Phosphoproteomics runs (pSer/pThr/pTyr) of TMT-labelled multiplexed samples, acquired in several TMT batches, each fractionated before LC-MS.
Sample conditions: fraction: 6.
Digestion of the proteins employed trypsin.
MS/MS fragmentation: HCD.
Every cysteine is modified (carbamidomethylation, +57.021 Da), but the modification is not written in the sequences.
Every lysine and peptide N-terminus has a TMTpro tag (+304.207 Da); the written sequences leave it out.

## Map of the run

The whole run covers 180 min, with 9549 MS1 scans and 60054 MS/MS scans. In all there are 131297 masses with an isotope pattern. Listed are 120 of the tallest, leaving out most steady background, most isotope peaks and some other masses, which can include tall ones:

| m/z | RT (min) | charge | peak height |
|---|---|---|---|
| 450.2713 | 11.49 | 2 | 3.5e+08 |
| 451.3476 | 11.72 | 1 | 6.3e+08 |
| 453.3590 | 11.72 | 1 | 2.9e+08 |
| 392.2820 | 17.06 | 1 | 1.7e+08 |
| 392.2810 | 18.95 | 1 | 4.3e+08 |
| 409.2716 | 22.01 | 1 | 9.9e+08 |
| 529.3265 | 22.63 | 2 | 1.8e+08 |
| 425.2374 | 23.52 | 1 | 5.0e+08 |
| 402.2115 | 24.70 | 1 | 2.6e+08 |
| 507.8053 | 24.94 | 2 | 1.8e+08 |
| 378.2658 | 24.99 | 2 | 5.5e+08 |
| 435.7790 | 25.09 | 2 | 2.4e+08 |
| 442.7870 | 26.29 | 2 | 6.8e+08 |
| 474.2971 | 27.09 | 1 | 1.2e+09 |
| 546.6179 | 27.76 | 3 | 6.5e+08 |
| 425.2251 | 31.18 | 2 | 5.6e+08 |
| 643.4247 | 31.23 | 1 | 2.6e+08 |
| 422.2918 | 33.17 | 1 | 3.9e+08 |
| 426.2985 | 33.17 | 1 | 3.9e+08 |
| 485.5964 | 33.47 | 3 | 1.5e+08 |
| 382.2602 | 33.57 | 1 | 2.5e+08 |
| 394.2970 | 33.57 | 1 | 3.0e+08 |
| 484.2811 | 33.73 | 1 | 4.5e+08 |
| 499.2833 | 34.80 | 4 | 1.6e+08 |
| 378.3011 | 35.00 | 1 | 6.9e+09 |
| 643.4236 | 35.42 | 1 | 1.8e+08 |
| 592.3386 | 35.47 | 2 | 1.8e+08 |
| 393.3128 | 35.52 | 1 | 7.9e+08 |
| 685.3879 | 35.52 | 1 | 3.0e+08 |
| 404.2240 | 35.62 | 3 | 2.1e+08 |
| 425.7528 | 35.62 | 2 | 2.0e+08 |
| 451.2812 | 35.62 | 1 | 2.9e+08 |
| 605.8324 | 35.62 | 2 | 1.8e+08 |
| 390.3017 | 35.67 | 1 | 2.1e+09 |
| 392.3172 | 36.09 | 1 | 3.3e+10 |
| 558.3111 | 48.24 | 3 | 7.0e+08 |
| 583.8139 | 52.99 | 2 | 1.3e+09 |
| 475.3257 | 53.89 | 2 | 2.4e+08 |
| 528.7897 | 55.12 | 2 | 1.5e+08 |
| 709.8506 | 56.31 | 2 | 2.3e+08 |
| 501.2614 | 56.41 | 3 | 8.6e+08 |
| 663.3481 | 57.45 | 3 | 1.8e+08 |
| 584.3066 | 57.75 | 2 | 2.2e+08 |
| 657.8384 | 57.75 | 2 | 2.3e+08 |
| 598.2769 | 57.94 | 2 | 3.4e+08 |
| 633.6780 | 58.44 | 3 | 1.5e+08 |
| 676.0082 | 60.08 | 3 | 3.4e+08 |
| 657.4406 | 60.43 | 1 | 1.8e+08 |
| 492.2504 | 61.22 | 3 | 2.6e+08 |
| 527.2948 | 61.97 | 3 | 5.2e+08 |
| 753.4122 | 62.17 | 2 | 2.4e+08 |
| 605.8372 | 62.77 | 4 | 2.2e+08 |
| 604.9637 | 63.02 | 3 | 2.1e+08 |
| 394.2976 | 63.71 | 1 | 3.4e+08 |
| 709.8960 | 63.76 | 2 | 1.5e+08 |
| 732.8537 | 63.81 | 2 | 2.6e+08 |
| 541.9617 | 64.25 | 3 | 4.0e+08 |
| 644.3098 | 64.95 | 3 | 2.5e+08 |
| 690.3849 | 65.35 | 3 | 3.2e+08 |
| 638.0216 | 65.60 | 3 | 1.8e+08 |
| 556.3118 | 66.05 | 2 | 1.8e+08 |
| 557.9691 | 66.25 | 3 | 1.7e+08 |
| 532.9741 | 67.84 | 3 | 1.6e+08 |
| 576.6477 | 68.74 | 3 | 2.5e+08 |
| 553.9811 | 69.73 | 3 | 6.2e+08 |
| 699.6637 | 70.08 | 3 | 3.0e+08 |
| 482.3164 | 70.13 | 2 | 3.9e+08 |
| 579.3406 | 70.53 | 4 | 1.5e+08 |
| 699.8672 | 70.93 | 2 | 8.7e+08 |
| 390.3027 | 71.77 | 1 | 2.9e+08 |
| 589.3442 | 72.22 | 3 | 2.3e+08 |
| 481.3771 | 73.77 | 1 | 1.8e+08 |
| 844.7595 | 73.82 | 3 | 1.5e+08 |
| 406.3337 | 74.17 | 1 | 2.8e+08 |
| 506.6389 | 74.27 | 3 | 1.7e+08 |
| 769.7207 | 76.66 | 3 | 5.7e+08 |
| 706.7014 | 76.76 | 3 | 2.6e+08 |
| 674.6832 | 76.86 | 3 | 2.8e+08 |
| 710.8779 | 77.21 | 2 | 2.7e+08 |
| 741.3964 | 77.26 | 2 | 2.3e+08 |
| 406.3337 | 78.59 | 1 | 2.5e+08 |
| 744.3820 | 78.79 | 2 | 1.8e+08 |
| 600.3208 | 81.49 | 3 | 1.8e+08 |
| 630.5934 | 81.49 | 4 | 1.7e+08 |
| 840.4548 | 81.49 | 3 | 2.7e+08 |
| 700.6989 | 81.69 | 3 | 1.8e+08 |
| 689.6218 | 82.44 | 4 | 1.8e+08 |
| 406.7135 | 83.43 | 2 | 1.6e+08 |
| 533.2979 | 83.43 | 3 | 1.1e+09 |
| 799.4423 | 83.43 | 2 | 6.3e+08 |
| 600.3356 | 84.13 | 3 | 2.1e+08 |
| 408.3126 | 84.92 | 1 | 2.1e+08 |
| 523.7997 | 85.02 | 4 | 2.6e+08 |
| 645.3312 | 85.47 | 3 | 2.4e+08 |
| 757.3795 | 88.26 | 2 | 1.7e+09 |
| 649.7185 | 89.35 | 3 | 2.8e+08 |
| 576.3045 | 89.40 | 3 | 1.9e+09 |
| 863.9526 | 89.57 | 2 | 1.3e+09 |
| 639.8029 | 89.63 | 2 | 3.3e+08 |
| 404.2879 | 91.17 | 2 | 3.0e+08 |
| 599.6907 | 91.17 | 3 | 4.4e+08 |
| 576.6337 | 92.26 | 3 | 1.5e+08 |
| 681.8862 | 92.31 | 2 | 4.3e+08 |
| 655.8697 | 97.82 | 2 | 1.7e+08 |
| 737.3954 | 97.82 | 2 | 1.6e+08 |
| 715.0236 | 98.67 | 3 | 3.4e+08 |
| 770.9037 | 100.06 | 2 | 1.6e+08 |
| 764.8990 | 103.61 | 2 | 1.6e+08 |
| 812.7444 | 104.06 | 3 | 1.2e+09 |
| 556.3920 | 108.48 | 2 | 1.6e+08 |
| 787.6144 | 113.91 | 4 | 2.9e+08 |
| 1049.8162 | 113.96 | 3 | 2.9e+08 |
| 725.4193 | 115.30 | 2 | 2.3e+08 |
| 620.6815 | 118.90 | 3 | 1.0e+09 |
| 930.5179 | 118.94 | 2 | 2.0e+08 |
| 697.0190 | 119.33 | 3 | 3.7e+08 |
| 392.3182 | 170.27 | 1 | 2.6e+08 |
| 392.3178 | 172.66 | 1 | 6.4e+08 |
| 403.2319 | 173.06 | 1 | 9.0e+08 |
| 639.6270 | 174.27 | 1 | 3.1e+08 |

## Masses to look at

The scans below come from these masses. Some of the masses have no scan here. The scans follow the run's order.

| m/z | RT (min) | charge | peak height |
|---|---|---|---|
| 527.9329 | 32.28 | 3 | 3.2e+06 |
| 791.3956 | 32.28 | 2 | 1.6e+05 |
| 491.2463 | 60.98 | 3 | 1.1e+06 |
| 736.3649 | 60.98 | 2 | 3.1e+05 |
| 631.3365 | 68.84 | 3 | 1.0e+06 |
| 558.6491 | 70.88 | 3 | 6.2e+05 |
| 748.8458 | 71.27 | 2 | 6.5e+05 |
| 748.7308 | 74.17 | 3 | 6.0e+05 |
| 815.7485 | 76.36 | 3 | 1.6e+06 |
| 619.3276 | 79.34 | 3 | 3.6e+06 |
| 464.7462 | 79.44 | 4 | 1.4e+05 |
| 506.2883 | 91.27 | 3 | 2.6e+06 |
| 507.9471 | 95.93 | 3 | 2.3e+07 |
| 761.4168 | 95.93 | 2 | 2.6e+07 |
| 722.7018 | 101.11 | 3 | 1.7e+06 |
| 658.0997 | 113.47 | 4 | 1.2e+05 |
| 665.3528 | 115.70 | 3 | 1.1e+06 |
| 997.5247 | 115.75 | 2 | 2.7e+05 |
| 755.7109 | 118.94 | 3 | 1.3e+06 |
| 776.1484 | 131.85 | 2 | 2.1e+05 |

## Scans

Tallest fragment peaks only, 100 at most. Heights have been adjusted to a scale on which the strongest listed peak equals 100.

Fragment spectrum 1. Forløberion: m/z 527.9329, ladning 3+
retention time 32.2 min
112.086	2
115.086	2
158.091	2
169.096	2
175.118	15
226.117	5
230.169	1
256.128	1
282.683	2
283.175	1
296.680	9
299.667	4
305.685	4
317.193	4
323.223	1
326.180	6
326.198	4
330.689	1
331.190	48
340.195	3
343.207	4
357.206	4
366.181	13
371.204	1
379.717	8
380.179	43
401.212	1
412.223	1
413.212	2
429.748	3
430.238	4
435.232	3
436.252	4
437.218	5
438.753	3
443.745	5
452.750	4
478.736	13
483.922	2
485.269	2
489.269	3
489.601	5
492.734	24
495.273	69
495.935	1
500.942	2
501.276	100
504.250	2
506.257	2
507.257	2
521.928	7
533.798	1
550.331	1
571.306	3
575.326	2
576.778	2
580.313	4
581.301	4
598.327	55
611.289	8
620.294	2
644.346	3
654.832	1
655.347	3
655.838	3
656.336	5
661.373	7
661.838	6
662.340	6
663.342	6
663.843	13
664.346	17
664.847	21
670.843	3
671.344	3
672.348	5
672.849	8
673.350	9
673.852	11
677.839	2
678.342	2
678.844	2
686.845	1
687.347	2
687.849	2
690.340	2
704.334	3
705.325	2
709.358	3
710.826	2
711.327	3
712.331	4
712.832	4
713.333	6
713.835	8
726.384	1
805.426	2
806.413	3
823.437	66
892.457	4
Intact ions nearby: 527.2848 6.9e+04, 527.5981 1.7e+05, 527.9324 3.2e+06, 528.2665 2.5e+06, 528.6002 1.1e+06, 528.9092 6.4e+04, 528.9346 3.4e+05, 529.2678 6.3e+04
Call: MRS(+79.97)PQPASPAR, 99%
Peak assignments:
- immonium R-NH3, 112.086
- y1-NH3, 158.091
- internal PA, 169.096
- y1, 175.118
- internal PQ, 226.117
- internal PAS, 256.128
- b2^2, 296.680
- y6^2, 299.667
- y3-NH3, 326.180
- b3-H3PO4^2, 331.190
- y3, 343.207
- b4-H3PO4^2, 379.717
- b3^2, 380.179
- y8^2, 412.223
- y4-NH3, 413.212
- y4, 430.238
- b1, 436.252
- b5-H3PO4^2, 443.745
- b5^2, 492.734
- parent-H3PO4^3, 495.273
- y5, 501.276
- parent-H2O^3, 521.928
- b8-H3PO4^2, 571.306
- b2-NH3, 575.326
- b7^2, 576.778
- y6-H2O, 580.313
- y6-NH3, 581.301
- y6, 598.327
- b8-H2O^2, 611.289
- b8^2, 620.294
- b10-H3PO4^2, 655.347
- b3-H3PO4, 661.373
- b10^2, 704.334
- y7-NH3, 709.358
- y7, 726.384
- y8-H2O, 805.426
- y8-NH3, 806.413
- y8, 823.437
- y9-H3PO4, 892.457

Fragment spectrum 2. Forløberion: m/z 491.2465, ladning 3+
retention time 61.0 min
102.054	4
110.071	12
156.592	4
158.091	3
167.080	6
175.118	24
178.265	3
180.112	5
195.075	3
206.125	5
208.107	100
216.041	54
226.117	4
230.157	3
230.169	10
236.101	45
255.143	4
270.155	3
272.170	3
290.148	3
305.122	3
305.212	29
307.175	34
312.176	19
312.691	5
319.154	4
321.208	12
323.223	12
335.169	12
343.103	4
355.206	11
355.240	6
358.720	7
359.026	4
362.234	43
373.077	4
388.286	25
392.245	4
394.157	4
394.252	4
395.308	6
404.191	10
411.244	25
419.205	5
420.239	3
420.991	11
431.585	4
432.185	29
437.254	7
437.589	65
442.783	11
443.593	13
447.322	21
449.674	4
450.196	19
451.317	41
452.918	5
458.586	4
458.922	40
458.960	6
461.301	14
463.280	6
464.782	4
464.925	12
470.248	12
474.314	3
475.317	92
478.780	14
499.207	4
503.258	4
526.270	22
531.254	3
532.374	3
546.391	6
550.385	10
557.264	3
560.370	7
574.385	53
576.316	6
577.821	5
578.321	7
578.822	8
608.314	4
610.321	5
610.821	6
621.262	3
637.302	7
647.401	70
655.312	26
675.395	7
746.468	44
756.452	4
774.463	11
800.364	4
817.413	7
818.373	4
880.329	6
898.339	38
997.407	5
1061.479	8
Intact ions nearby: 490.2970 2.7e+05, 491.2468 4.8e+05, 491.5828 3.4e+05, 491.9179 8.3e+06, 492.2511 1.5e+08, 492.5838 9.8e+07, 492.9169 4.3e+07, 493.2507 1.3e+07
Call: GLVY(+79.97)EDVHR, 99%
Peak assignments:
- immonium E, 102.054
- immonium H, 110.071
- y2^2, 156.592
- y1-NH3, 158.091
- y1, 175.118
- y3^2, 206.125
- immonium Y(ph), 216.041
- tag ion, 305.212
- y2, 312.176
- y5-H2O^2, 319.154
- b1, 362.234
- y3, 411.244
- a2, 447.322
- y6^2, 449.674
- parent-H3PO4^3, 458.586
- b2, 475.317
- y7^2, 499.207
- y4, 526.270
- a3, 546.391
- b3, 574.385
- y5-H2O, 637.302
- y5, 655.312
- b4, 817.413
- y6-H2O, 880.329
- y6, 898.339
- y7, 997.407
- b6, 1061.479

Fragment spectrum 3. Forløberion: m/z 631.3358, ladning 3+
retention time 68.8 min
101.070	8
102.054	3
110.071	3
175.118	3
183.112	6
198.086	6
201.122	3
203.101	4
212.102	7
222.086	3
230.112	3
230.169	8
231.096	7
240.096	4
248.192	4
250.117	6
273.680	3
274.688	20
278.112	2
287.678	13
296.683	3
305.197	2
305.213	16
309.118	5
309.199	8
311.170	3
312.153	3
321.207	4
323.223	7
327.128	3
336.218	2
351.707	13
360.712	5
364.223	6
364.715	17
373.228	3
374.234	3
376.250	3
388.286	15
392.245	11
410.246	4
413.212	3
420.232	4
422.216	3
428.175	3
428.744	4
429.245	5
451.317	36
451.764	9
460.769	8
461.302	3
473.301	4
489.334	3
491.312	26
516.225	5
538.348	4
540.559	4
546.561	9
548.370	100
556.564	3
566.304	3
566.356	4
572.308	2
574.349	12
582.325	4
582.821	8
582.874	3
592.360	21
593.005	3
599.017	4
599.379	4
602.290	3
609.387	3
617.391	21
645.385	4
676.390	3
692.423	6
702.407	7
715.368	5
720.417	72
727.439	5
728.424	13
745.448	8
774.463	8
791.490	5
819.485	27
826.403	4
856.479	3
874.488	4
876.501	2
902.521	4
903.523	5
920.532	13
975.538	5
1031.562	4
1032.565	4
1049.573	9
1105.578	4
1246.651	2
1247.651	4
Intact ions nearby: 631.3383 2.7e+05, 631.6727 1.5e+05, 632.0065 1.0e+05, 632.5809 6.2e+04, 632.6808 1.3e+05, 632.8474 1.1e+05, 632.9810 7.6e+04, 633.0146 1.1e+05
Call: SVTQVTEQS(+79.97)PK, 99%
Peak assignments:
- immonium Q, 101.070
- immonium E, 102.054
- internal VT-H2O, 183.112
- internal VT, 201.122
- internal TE-CO, 203.101
- internal TQ-H2O, 212.102
- internal TQ, 230.112
- internal TE, 231.096
- y2^2, 274.688
- tag ion, 305.213
- y3-H3PO4^2, 309.199
- y4-H3PO4^2, 373.228
- b1, 392.245
- y4-H2O^2, 413.212
- y4^2, 422.216
- y1, 451.317
- b2-H2O, 473.301
- b2, 491.312
- y2, 548.370
- b3-H2O, 574.349
- b3, 592.360
- y3-H3PO4, 617.391
- a4, 692.423
- b4-H2O, 702.407
- y3, 715.368
- b4, 720.417
- y4-H3PO4, 745.448
- a5, 791.490
- b5, 819.485
- y4-NH3, 826.403
- y5-H3PO4, 874.488
- b6-H2O, 902.521
- b6-H2O isotope, 903.523
- b6, 920.532
- y6-H3PO4, 975.538
- b7-H2O, 1031.562
- b7-H2O isotope, 1032.565
- b7, 1049.573
- b9-H3PO4, 1246.651

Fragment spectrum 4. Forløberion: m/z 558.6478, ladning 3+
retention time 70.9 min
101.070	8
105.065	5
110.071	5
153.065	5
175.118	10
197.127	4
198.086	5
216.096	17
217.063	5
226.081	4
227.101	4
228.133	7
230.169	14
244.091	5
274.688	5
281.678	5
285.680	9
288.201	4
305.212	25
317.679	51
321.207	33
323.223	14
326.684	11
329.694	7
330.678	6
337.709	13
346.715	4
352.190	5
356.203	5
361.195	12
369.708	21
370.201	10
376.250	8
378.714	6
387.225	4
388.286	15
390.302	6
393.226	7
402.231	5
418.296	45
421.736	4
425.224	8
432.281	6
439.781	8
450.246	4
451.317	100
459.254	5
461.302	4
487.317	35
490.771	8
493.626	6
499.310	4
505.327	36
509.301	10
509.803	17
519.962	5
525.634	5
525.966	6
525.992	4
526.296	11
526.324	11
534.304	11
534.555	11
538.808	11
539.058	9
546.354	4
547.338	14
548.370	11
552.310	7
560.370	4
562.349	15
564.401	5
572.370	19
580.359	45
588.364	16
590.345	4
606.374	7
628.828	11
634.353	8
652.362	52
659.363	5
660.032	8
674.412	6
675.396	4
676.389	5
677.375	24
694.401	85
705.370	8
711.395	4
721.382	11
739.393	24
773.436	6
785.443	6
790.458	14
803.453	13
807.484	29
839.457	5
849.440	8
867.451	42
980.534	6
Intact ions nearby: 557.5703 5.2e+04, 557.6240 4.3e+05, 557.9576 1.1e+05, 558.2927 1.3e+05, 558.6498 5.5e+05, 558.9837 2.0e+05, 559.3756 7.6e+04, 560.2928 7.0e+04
Call: LSM(+15.99)SQLNEK, 99%
Peak assignments:
- immonium Q, 101.070
- internal SQ-H2O, 198.086
- internal SQ, 216.096
- internal NE-H2O, 226.081
- internal LN, 228.133
- internal NE, 244.091
- y2-H2O^2, 281.678
- tag ion, 305.212
- a1, 390.302
- b1, 418.296
- y1, 451.317
- b2-H2O, 487.317
- b2, 505.327
- y2-H2O, 562.349
- y2, 580.359
- b3-CH4SO, 588.364
- y8^2, 628.828
- b3-H2O, 634.353
- b3, 652.362
- b4-CH4SO, 675.396
- y3-H2O, 676.389
- y3-NH3, 677.375
- y3, 694.401
- a4, 711.395
- b4-H2O, 721.382
- b4, 739.393
- y4-NH3, 790.458
- b5-CH4SO, 803.453
- y4, 807.484
- a5, 839.457
- b5-H2O, 849.440
- b5, 867.451
- b6, 980.534

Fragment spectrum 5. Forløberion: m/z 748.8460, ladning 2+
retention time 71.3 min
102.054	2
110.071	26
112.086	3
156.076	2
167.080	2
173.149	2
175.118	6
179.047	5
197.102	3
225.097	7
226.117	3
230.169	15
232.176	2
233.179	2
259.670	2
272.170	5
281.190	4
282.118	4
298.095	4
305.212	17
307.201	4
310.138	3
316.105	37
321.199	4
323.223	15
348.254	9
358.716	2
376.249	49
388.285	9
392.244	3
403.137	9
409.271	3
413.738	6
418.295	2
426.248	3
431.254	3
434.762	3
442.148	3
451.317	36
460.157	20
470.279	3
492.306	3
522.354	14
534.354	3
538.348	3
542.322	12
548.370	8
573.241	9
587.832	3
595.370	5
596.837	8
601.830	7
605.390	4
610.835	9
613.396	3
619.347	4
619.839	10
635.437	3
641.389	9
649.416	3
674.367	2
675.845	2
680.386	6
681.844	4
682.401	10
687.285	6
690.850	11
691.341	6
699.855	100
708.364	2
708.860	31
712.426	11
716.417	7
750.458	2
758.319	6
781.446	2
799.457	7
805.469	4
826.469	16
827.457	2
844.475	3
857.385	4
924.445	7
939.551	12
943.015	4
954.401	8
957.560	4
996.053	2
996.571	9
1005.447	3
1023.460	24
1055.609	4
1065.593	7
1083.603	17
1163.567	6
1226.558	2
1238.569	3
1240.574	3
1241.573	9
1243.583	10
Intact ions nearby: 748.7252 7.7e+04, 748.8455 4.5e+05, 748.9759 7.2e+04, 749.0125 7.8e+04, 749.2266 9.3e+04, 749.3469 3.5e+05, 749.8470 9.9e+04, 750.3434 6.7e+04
Call: APS(+79.97)VANIGSHC, 99%
Peak assignments:
- immonium H, 110.071
- y1, 179.047
- internal SH-CO, 197.102
- internal SH, 225.097
- internal GSH, 282.118
- y2-H2O, 298.095
- tag ion, 305.212
- y2, 316.105
- a1, 348.254
- b1, 376.249
- y3, 403.137
- y4-H2O, 442.148
- y4, 460.157
- b3-H3PO4, 542.322
- y5, 573.241
- b10-H3PO4^2, 610.835
- b4-H3PO4, 641.389
- y6, 687.285
- parent-H3PO4^2, 699.855
- b5-H3PO4, 712.426
- y7, 758.319
- b6-H3PO4, 826.469
- y8, 857.385
- b6, 924.445
- b7-H3PO4, 939.551
- b8-H3PO4, 996.571
- y10-H3PO4, 1023.460
- b9-H3PO4, 1083.603
- b9-H2O, 1163.567

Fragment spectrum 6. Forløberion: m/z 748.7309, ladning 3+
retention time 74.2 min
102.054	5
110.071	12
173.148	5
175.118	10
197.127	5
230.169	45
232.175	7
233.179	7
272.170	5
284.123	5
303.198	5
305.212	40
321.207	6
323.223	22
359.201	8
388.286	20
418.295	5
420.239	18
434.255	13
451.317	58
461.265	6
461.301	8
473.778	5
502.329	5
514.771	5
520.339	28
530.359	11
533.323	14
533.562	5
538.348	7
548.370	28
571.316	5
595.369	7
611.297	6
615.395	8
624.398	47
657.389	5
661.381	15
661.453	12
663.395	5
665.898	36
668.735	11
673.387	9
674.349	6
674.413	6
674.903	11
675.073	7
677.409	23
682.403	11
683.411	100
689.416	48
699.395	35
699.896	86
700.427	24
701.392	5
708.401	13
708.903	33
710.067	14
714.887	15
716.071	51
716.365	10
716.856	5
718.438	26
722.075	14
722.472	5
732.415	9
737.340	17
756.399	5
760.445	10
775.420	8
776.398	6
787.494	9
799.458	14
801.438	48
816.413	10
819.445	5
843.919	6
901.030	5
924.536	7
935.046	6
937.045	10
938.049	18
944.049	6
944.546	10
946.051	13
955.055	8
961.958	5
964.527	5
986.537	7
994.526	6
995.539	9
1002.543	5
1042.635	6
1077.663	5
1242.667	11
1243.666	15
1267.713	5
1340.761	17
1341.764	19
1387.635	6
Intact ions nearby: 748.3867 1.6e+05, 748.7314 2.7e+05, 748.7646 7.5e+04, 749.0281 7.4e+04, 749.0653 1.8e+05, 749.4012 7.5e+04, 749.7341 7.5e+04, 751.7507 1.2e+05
Call: DLQAS(+79.97)PKPTS(+79.97)K, 60%; DLQAS(+79.97)PKPT(+79.97)SK, 40%
The site of the modification is ambiguous.
Peak assignments, taking the likeliest candidate:
- tag ion, 305.212
- b1, 420.239
- y1, 451.317
- y2-H3PO4, 520.339
- b2, 533.323
- y6-H3PO4^2, 624.398
- b3, 661.381
- b7-H3PO4^2, 665.898
- y6^2, 673.387
- b7^2, 714.887
- parent-H3PO4^3, 716.071
- y4-H3PO4, 718.438
- b4, 732.415
- b5-H3PO4, 801.438
- y4, 816.413

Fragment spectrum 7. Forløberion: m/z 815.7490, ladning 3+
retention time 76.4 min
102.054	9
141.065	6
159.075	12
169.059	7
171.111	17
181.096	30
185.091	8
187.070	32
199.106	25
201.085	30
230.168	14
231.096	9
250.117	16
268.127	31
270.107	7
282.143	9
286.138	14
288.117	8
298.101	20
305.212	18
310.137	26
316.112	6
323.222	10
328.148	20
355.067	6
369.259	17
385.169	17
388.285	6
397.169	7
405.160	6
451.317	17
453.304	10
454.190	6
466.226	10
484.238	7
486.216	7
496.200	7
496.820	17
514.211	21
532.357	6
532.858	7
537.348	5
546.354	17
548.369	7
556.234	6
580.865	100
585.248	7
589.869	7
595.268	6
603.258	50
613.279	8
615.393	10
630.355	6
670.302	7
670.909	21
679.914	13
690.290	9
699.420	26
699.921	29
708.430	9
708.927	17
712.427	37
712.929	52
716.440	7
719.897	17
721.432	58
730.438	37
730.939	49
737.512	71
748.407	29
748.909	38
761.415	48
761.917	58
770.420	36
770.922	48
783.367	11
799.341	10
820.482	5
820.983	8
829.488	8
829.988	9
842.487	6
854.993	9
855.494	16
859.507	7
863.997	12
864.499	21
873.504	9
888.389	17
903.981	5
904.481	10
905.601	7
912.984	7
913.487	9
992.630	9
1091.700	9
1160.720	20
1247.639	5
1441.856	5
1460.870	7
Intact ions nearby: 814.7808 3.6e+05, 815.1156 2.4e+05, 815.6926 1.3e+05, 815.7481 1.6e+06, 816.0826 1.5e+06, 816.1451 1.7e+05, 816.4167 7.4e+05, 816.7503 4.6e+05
Call: KPASVS(+79.97)PTTPTSPTEGEA, 95%
Peak assignments:
- immonium E, 102.054
- y2-H2O, 201.085
- internal PTS-H2O, 268.127
- internal TEG-H2O, 270.107
- internal PTS, 286.138
- internal TEG, 288.117
- internal EGE-H2O, 298.101
- tag ion, 305.212
- internal PTE-H2O, 310.137
- internal EGE, 316.112
- internal PTE, 328.148
- b1^2, 369.259
- internal PTEG, 385.169
- y4, 405.160
- b3^2, 453.304
- internal PTSPT, 484.238
- b4^2, 496.820
- internal PTEGE, 514.211
- b5-H2O^2, 537.348
- b5^2, 546.354
- b6-H3PO4^2, 580.865
- y6-H2O, 585.248
- y6, 603.258
- internal PTSPTE, 613.279
- b8-H3PO4^2, 679.914
- y7, 690.290
- b8-H2O^2, 719.897
- b9-H3PO4^2, 730.438
- b9-H3PO4^2 isotope, 730.939
- b1, 737.512
- b9-H2O^2, 770.420
- b9-H2O^2 isotope, 770.922
- b11-H3PO4^2, 829.488
- b11-H3PO4^2 isotope, 829.988
- y9, 888.389
- b3, 905.601
- b12-H2O^2, 912.984
- b12-H2O^2 isotope, 913.487
- b4, 992.630
- b5, 1091.700
- b6-H3PO4, 1160.720

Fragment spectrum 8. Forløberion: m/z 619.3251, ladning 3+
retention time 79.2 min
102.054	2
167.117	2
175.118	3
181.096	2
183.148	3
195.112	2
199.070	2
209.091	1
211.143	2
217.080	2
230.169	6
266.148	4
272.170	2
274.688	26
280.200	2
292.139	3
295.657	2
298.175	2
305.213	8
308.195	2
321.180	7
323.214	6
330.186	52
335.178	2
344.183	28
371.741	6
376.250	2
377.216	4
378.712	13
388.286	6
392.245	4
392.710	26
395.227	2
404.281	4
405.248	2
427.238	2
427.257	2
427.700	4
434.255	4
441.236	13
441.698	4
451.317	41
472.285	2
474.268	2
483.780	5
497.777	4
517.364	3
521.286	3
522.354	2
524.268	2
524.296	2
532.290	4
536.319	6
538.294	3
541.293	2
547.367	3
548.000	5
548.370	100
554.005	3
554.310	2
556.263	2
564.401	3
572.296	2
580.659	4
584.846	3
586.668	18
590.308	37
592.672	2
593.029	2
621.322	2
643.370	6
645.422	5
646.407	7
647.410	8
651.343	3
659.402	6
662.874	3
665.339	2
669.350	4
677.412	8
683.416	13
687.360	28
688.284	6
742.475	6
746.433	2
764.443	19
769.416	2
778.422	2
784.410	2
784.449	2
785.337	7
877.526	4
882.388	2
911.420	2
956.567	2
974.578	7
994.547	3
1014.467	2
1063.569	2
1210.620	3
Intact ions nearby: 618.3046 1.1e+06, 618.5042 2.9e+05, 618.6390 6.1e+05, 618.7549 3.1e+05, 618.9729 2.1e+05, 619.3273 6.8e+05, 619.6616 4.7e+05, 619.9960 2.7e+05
Call: SES(+79.97)PPPLSEPK, 99%
Peak assignments:
- immonium E, 102.054
- internal PP-CO, 167.117
- internal PL-CO, 183.148
- internal PP, 195.112
- internal SE-H2O, 199.070
- internal PL, 211.143
- internal SE, 217.080
- y2^2, 274.688
- internal PLS, 298.175
- tag ion, 305.213
- internal PPL, 308.195
- b1, 392.245
- internal PPLS, 395.227
- internal PPPL, 405.248
- y1, 451.317
- b2, 521.286
- internal PPLSE, 524.268
- y7^2, 536.319
- y2, 548.370
- y8^2, 584.846
- parent-H3PO4^3, 586.668
- b3-H3PO4, 590.308
- internal PPPLSE, 621.322
- y3-H2O, 659.402
- y3, 677.412
- b4-H3PO4, 687.360
- b3, 688.284
- y4-H2O, 746.433
- y4, 764.443
- b5-H3PO4, 784.410
- b4, 785.337
- y5, 877.526
- b5, 882.388
- y6-H2O, 956.567
- y6, 974.578
- b7-H3PO4, 994.547
- b9-H3PO4, 1210.620

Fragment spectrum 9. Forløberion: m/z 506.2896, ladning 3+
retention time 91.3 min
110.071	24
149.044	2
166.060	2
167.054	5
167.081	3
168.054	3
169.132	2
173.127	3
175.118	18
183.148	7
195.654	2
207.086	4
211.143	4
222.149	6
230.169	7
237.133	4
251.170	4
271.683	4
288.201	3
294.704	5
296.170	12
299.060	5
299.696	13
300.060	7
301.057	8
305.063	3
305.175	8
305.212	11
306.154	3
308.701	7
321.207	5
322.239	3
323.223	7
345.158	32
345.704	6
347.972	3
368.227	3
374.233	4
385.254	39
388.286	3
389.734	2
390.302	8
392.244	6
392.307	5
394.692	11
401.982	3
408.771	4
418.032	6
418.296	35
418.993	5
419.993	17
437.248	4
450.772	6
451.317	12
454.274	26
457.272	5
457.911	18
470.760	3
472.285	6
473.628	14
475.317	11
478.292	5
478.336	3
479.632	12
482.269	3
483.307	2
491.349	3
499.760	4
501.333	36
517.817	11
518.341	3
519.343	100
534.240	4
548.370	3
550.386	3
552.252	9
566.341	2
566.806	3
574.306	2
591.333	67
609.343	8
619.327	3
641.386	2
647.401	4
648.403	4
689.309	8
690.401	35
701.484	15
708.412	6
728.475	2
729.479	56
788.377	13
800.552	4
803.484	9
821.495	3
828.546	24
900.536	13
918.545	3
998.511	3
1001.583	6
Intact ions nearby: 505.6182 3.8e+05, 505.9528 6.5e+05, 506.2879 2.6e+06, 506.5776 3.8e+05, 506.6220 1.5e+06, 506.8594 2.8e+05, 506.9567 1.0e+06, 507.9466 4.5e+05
Call: LTPIVHS(+79.97)PLR, 99%
Peak assignments:
- immonium H, 110.071
- y1, 175.118
- internal PI-CO, 183.148
- internal PI, 211.143
- internal VH, 237.133
- y2, 288.201
- y5-H3PO4^2, 296.170
- internal HS(+79.97), 305.063
- tag ion, 305.212
- y5^2, 345.158
- y6-H3PO4^2, 345.704
- y3-NH3, 368.227
- y3, 385.254
- a1, 390.302
- y6^2, 394.692
- b1, 418.296
- y8-H3PO4^2, 450.772
- y4-H3PO4, 454.274
- parent-H3PO4^3, 473.628
- b6^2, 483.307
- a2, 491.349
- y8^2, 499.760
- b2-H2O, 501.333
- b7-H3PO4^2, 517.817
- b2, 519.343
- y4-H2O, 534.240
- y4, 552.252
- b8-H3PO4^2, 566.341
- b7^2, 566.806
- y5-H3PO4, 591.333
- y5, 689.309
- y6-H3PO4, 690.401
- a4, 701.484
- b4, 729.479
- y6, 788.377
- a5, 800.552
- y7-H3PO4, 803.484
- b5, 828.546
- y8-H3PO4, 900.536
- y8, 998.511
- y9-H3PO4, 1001.583

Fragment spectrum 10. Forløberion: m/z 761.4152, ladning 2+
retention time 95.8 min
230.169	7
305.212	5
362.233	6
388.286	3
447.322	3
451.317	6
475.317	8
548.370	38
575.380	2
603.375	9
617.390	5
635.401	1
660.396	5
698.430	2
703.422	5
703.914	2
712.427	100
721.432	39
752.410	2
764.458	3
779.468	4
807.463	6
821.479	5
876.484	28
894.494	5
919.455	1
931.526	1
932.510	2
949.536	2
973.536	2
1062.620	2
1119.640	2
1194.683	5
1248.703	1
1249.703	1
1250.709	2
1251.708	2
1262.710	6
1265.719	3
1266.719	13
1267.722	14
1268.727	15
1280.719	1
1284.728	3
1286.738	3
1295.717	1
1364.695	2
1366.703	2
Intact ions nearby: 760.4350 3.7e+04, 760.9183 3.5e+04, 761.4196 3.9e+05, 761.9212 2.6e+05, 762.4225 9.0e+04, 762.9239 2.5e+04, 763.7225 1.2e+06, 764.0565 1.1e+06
Call: GLQGFS(+79.97)PK, 98%
Peak assignments:
- tag ion, 305.212
- b1, 362.233
- a2, 447.322
- y1, 451.317
- b2, 475.317
- y2, 548.370
- a3, 575.380
- b3, 603.375
- y3-H3PO4, 617.390
- b4, 660.396
- parent-H3PO4^2, 712.427
- parent-H2O^2, 752.410
- y4-H3PO4, 764.458
- a5, 779.468
- b5, 807.463
- y5-H3PO4, 821.479
- b6-H3PO4, 876.484
- y5, 919.455
- y6-H3PO4, 949.536
- b7-H3PO4, 973.536
- y7-H3PO4, 1062.620

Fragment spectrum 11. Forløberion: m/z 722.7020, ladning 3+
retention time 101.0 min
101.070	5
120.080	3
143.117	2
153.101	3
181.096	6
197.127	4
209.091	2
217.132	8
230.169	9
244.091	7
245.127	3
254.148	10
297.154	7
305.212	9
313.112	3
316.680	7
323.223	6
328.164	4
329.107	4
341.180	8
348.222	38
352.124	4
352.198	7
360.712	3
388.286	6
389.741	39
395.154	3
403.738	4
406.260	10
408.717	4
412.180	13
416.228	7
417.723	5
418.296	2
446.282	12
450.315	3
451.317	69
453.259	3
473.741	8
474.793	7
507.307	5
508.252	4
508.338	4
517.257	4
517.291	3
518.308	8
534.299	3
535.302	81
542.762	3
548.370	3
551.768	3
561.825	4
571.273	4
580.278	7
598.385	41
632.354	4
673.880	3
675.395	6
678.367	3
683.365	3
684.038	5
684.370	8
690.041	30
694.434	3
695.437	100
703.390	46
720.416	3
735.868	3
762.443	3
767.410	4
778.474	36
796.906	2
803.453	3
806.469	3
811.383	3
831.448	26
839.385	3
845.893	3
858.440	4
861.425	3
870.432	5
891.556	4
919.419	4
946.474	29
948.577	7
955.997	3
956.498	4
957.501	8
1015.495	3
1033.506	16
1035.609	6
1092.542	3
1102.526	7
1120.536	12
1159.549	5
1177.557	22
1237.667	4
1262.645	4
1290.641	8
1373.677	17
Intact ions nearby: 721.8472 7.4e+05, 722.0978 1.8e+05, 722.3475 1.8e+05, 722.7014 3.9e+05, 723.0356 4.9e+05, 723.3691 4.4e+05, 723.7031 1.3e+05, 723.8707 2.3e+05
Call: TEPAQDSSGLT(+79.97)PFK, 99%
Peak assignments:
- immonium Q, 101.070
- immonium F, 120.080
- internal PF-CO, 217.132
- internal QD, 244.091
- internal PF, 245.127
- internal PAQ, 297.154
- tag ion, 305.212
- y3^2, 348.222
- internal GLT(+79.97), 352.124
- y4-H3PO4^2, 389.741
- b1, 406.260
- internal PAQD, 412.180
- y5-H3PO4^2, 446.282
- y1, 451.317
- y6-H3PO4^2, 474.793
- a2, 507.307
- b2-H2O, 517.291
- y7-H3PO4^2, 518.308
- b2, 535.302
- y8-H3PO4^2, 561.825
- y2, 598.385
- b3, 632.354
- a4, 675.395
- y10-H3PO4^2, 683.365
- parent-H3PO4^3, 690.041
- y3, 695.437
- b4, 703.390
- y12-H3PO4^2, 767.410
- y4-H3PO4, 778.474
- a5, 803.453
- b5, 831.448
- y4-H2O, 858.440
- y5-H3PO4, 891.556
- b6, 946.474
- y6-H3PO4, 948.577
- b7-H2O, 1015.495
- b7, 1033.506
- y7-H3PO4, 1035.609
- a8, 1092.542
- b8-H2O, 1102.526
- b8, 1120.536
- b9-H2O, 1159.549
- b9, 1177.557
- y9-H3PO4, 1237.667
- a10, 1262.645
- b10, 1290.641
- b11-H3PO4, 1373.677

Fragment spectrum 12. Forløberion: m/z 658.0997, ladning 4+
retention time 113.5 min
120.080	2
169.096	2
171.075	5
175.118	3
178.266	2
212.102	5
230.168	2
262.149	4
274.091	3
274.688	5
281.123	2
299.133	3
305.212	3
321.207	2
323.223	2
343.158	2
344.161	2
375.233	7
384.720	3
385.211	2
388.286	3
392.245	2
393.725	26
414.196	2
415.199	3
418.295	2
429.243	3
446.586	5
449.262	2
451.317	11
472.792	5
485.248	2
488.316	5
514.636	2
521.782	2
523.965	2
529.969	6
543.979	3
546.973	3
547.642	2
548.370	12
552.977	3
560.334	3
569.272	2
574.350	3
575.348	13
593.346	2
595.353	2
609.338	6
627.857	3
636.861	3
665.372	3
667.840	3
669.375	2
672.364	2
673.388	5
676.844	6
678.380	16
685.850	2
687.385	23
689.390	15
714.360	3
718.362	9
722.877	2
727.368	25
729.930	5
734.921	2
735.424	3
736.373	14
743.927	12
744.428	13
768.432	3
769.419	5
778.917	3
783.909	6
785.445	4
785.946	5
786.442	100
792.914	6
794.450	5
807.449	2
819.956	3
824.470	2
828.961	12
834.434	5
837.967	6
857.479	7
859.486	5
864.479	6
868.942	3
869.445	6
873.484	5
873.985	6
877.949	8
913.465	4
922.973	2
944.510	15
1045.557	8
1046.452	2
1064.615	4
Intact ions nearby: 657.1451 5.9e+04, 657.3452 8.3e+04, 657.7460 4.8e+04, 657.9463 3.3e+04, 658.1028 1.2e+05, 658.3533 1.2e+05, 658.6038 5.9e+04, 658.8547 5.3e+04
Call: SIS(+79.97)LTRPGSSTLTSAPNSILSR, 75%; SISLT(+79.97)RPGSSTLTSAPNSILSR, 10%; S(+79.97)ISLTRPGSSTLTSAPNSILSR, 10%
The site of the modification is ambiguous.
Peak assignments, taking the likeliest candidate:
- internal AP, 169.096
- y1, 175.118
- internal PN, 212.102
- y2, 262.149
- internal PNS-H2O, 281.123
- internal PNS, 299.133
- tag ion, 305.212
- y3, 375.233
- y7-H2O^2, 384.720
- y7-NH3^2, 385.211
- b1, 392.245
- y7^2, 393.725
- y8^2, 429.243
- b6-H3PO4^2, 472.792
- y4, 488.316
- b6^2, 521.782
- b3-H3PO4, 574.350
- y5, 575.348
- b9-H3PO4^2, 593.346
- b10-H3PO4^2, 636.861
- y6-NH3, 672.364
- b10-H2O^2, 676.844
- b10^2, 685.850
- b11-H3PO4^2, 687.385
- y6, 689.390
- b11-H2O^2, 727.368
- b11^2, 736.373
- b12-H3PO4^2, 743.927
- b12-H3PO4^2 isotope, 744.428
- y7-H2O, 768.432
- y7-NH3, 769.419
- b12-H2O^2, 783.909
- y7, 786.442
- b12^2, 792.914
- b13-H3PO4^2, 794.450
- b13-H2O^2, 834.434
- b14-H3PO4^2, 837.967
- y8, 857.479
- b15-H3PO4^2, 873.484
- b15-H3PO4^2 isotope, 873.985
- b14-H2O^2, 877.949
- b15-H2O^2, 913.465
- y9, 944.510
- y10, 1045.557

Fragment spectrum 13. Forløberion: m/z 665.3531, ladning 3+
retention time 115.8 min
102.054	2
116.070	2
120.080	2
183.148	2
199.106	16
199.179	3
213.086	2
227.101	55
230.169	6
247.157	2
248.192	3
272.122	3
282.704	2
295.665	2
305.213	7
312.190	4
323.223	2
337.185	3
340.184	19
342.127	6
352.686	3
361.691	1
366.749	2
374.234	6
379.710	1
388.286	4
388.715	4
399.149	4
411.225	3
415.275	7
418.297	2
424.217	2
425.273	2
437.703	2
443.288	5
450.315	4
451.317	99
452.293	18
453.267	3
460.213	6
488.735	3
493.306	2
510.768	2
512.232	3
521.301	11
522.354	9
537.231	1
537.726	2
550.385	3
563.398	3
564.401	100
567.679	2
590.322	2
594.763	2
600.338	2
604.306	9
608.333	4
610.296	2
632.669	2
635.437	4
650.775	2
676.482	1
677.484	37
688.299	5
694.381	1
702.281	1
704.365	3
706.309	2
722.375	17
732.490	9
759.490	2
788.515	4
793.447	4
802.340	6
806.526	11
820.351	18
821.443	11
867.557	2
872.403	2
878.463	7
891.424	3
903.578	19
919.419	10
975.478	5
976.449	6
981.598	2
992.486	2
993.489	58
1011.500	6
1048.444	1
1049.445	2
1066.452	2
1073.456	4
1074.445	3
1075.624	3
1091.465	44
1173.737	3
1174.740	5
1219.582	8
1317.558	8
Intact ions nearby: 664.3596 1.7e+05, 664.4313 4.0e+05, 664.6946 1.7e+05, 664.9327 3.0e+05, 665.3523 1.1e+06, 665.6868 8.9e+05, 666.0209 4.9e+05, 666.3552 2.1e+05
Call: S(+79.97)FSNVGDPEIIK, 98%
Peak assignments:
- immonium E, 102.054
- immonium F, 120.080
- internal PE-CO, 199.106
- internal DP, 213.086
- internal PE, 227.101
- internal VGD, 272.122
- y2^2, 282.704
- tag ion, 305.213
- internal PEI, 340.184
- internal DPE, 342.127
- internal GDPE, 399.149
- y5-H2O^2, 443.288
- y1, 451.317
- y5^2, 452.293
- internal PEII, 453.267
- b2-H3PO4, 521.301
- y2, 564.401
- b3-H3PO4, 608.333
- y3, 677.484
- b3-H2O, 688.299
- b3, 706.309
- b4-H3PO4, 722.375
- y4-H2O, 788.515
- b4-H2O, 802.340
- y4, 806.526
- b4, 820.351
- b5-H3PO4, 821.443
- b6-H3PO4, 878.463
- a5, 891.424
- y5, 903.578
- b5, 919.419
- b6, 976.449
- b7-H3PO4, 993.489
- b7-H2O, 1073.456
- b7-NH3, 1074.445
- y7, 1075.624
- b7, 1091.465
- b9-H3PO4, 1219.582
- b9, 1317.558

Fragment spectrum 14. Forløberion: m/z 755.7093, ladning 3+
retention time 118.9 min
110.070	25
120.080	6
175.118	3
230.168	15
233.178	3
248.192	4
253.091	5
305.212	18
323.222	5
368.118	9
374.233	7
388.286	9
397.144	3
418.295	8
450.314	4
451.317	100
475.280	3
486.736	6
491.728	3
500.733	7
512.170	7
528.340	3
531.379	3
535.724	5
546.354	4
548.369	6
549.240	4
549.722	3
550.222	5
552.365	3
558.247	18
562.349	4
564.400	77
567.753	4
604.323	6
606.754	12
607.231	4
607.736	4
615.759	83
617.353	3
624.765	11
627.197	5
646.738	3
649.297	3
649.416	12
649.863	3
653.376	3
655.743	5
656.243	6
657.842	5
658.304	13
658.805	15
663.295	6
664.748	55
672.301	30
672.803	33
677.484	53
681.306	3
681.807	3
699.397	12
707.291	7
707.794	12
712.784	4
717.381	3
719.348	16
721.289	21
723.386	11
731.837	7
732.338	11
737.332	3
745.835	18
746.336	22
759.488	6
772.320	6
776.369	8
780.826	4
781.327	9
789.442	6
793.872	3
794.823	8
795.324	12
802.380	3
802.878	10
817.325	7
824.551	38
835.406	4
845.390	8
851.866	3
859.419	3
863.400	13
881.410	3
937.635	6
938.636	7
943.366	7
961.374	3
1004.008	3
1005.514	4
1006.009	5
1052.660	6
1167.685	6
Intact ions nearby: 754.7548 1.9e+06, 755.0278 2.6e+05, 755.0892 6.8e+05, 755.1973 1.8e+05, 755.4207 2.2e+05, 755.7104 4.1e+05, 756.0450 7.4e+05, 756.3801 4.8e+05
Call: S(+79.97)TEDGSHDDLFLIK, 95%
Peak assignments:
- immonium H, 110.070
- immonium F, 120.080
- internal HD, 253.091
- tag ion, 305.212
- internal HDD, 368.118
- internal DGSH, 397.144
- y1, 451.317
- b2-H3PO4, 475.280
- b7-H3PO4^2, 500.733
- b7^2, 549.722
- b8-H3PO4^2, 558.247
- y2, 564.400
- b3-H3PO4, 604.323
- b8^2, 607.231
- b8^2 isotope, 607.736
- b9-H3PO4^2, 615.759
- b9-H2O^2, 655.743
- b9-H2O^2 isotope, 656.243
- b9^2, 664.748
- b10-H3PO4^2, 672.301
- b10-H3PO4^2 isotope, 672.803
- y3, 677.484
- b4-H3PO4, 719.348
- b10^2, 721.289
- b11-H3PO4^2, 745.835
- b11-H3PO4^2 isotope, 746.336
- b5-H3PO4, 776.369
- b11^2, 794.823
- b11^2 isotope, 795.324
- b12-H3PO4^2, 802.380
- b4, 817.325
- y4, 824.551
- b6-H3PO4, 863.400
- y5, 937.635
- b6-H2O, 943.366
- b6, 961.374
- y6, 1052.660
- y7, 1167.685

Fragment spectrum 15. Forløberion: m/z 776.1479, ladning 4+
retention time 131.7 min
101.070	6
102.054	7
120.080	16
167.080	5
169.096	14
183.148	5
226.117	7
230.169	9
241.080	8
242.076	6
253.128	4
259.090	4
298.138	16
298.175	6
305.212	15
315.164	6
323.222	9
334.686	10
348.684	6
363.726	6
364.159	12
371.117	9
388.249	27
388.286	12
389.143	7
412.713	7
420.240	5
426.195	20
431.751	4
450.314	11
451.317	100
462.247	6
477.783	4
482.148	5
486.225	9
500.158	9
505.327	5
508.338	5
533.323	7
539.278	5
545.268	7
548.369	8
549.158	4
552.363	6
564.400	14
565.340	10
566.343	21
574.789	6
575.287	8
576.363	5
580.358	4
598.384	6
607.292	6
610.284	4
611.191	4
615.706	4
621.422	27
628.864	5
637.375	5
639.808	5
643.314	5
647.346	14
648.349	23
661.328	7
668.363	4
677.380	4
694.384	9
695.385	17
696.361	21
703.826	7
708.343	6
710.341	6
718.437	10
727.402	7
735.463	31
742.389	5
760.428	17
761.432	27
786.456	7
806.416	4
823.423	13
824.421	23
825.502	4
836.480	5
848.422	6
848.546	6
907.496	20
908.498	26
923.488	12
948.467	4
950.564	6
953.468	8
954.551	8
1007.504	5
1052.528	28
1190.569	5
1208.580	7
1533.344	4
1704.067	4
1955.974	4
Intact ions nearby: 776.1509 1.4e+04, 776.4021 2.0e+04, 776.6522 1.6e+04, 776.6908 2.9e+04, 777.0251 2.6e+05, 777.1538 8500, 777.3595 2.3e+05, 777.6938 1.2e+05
Call: T(+79.97)PIQVESS(+79.97)PQPSLPAEQLNGLK, 75%; T(+79.97)PIQVES(+79.97)SPQPSLPAEQLNGLK, 20%
The site of the modification is ambiguous.
Peak assignments, taking the likeliest candidate:
- immonium Q, 101.070
- immonium E, 102.054
- internal PAE, 298.138
- internal PSL, 298.175
- tag ion, 305.212
- internal PAEQ, 426.195
- y1, 451.317
- b1, 486.225
- internal PAEQL, 539.278
- y2, 564.400
- b3-H3PO4, 598.384
- y3, 621.422
- y9-NH3^2, 628.864
- y9^2, 637.375
- a3, 668.363
- b3, 696.361
- y4-NH3, 718.437
- y4, 735.463
- b4-H2O, 806.416
- b4, 824.421
- y5, 848.546
- b5, 923.488
- b6-H3PO4, 954.551
- b6, 1052.528
- b8-H3PO4, 1208.580

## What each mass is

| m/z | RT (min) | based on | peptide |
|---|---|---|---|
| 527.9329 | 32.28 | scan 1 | MRS(+79.97)PQPASPAR |
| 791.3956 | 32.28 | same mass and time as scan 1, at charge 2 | MRS(+79.97)PQPASPAR |
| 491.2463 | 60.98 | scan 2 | GLVY(+79.97)EDVHR |
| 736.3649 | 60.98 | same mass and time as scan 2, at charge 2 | GLVY(+79.97)EDVHR |
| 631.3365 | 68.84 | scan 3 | SVTQVTEQS(+79.97)PK |
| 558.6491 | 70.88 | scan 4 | LSM(+15.99)SQLNEK |
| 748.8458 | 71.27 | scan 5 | APS(+79.97)VANIGSHC |
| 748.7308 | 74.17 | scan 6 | DLQAS(+79.97)PKPTS(+79.97)K (site uncertain) |
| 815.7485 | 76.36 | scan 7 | KPASVS(+79.97)PTTPTSPTEGEA |
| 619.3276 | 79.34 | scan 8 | SES(+79.97)PPPLSEPK |
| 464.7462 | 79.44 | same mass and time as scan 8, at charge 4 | SES(+79.97)PPPLSEPK |
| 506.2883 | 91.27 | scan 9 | LTPIVHS(+79.97)PLR |
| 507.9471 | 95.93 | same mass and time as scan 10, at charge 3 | GLQGFS(+79.97)PK |
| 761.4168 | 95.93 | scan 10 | GLQGFS(+79.97)PK |
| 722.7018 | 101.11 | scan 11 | TEPAQDSSGLT(+79.97)PFK |
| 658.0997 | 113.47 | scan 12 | SIS(+79.97)LTRPGSSTLTSAPNSILSR (site uncertain) |
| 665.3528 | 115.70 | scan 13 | S(+79.97)FSNVGDPEIIK |
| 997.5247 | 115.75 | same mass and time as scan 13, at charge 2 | S(+79.97)FSNVGDPEIIK |
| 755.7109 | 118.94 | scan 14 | S(+79.97)TEDGSHDDLFLIK |
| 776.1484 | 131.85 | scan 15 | T(+79.97)PIQVESS(+79.97)PQPSLPAEQLNGLK (site uncertain) |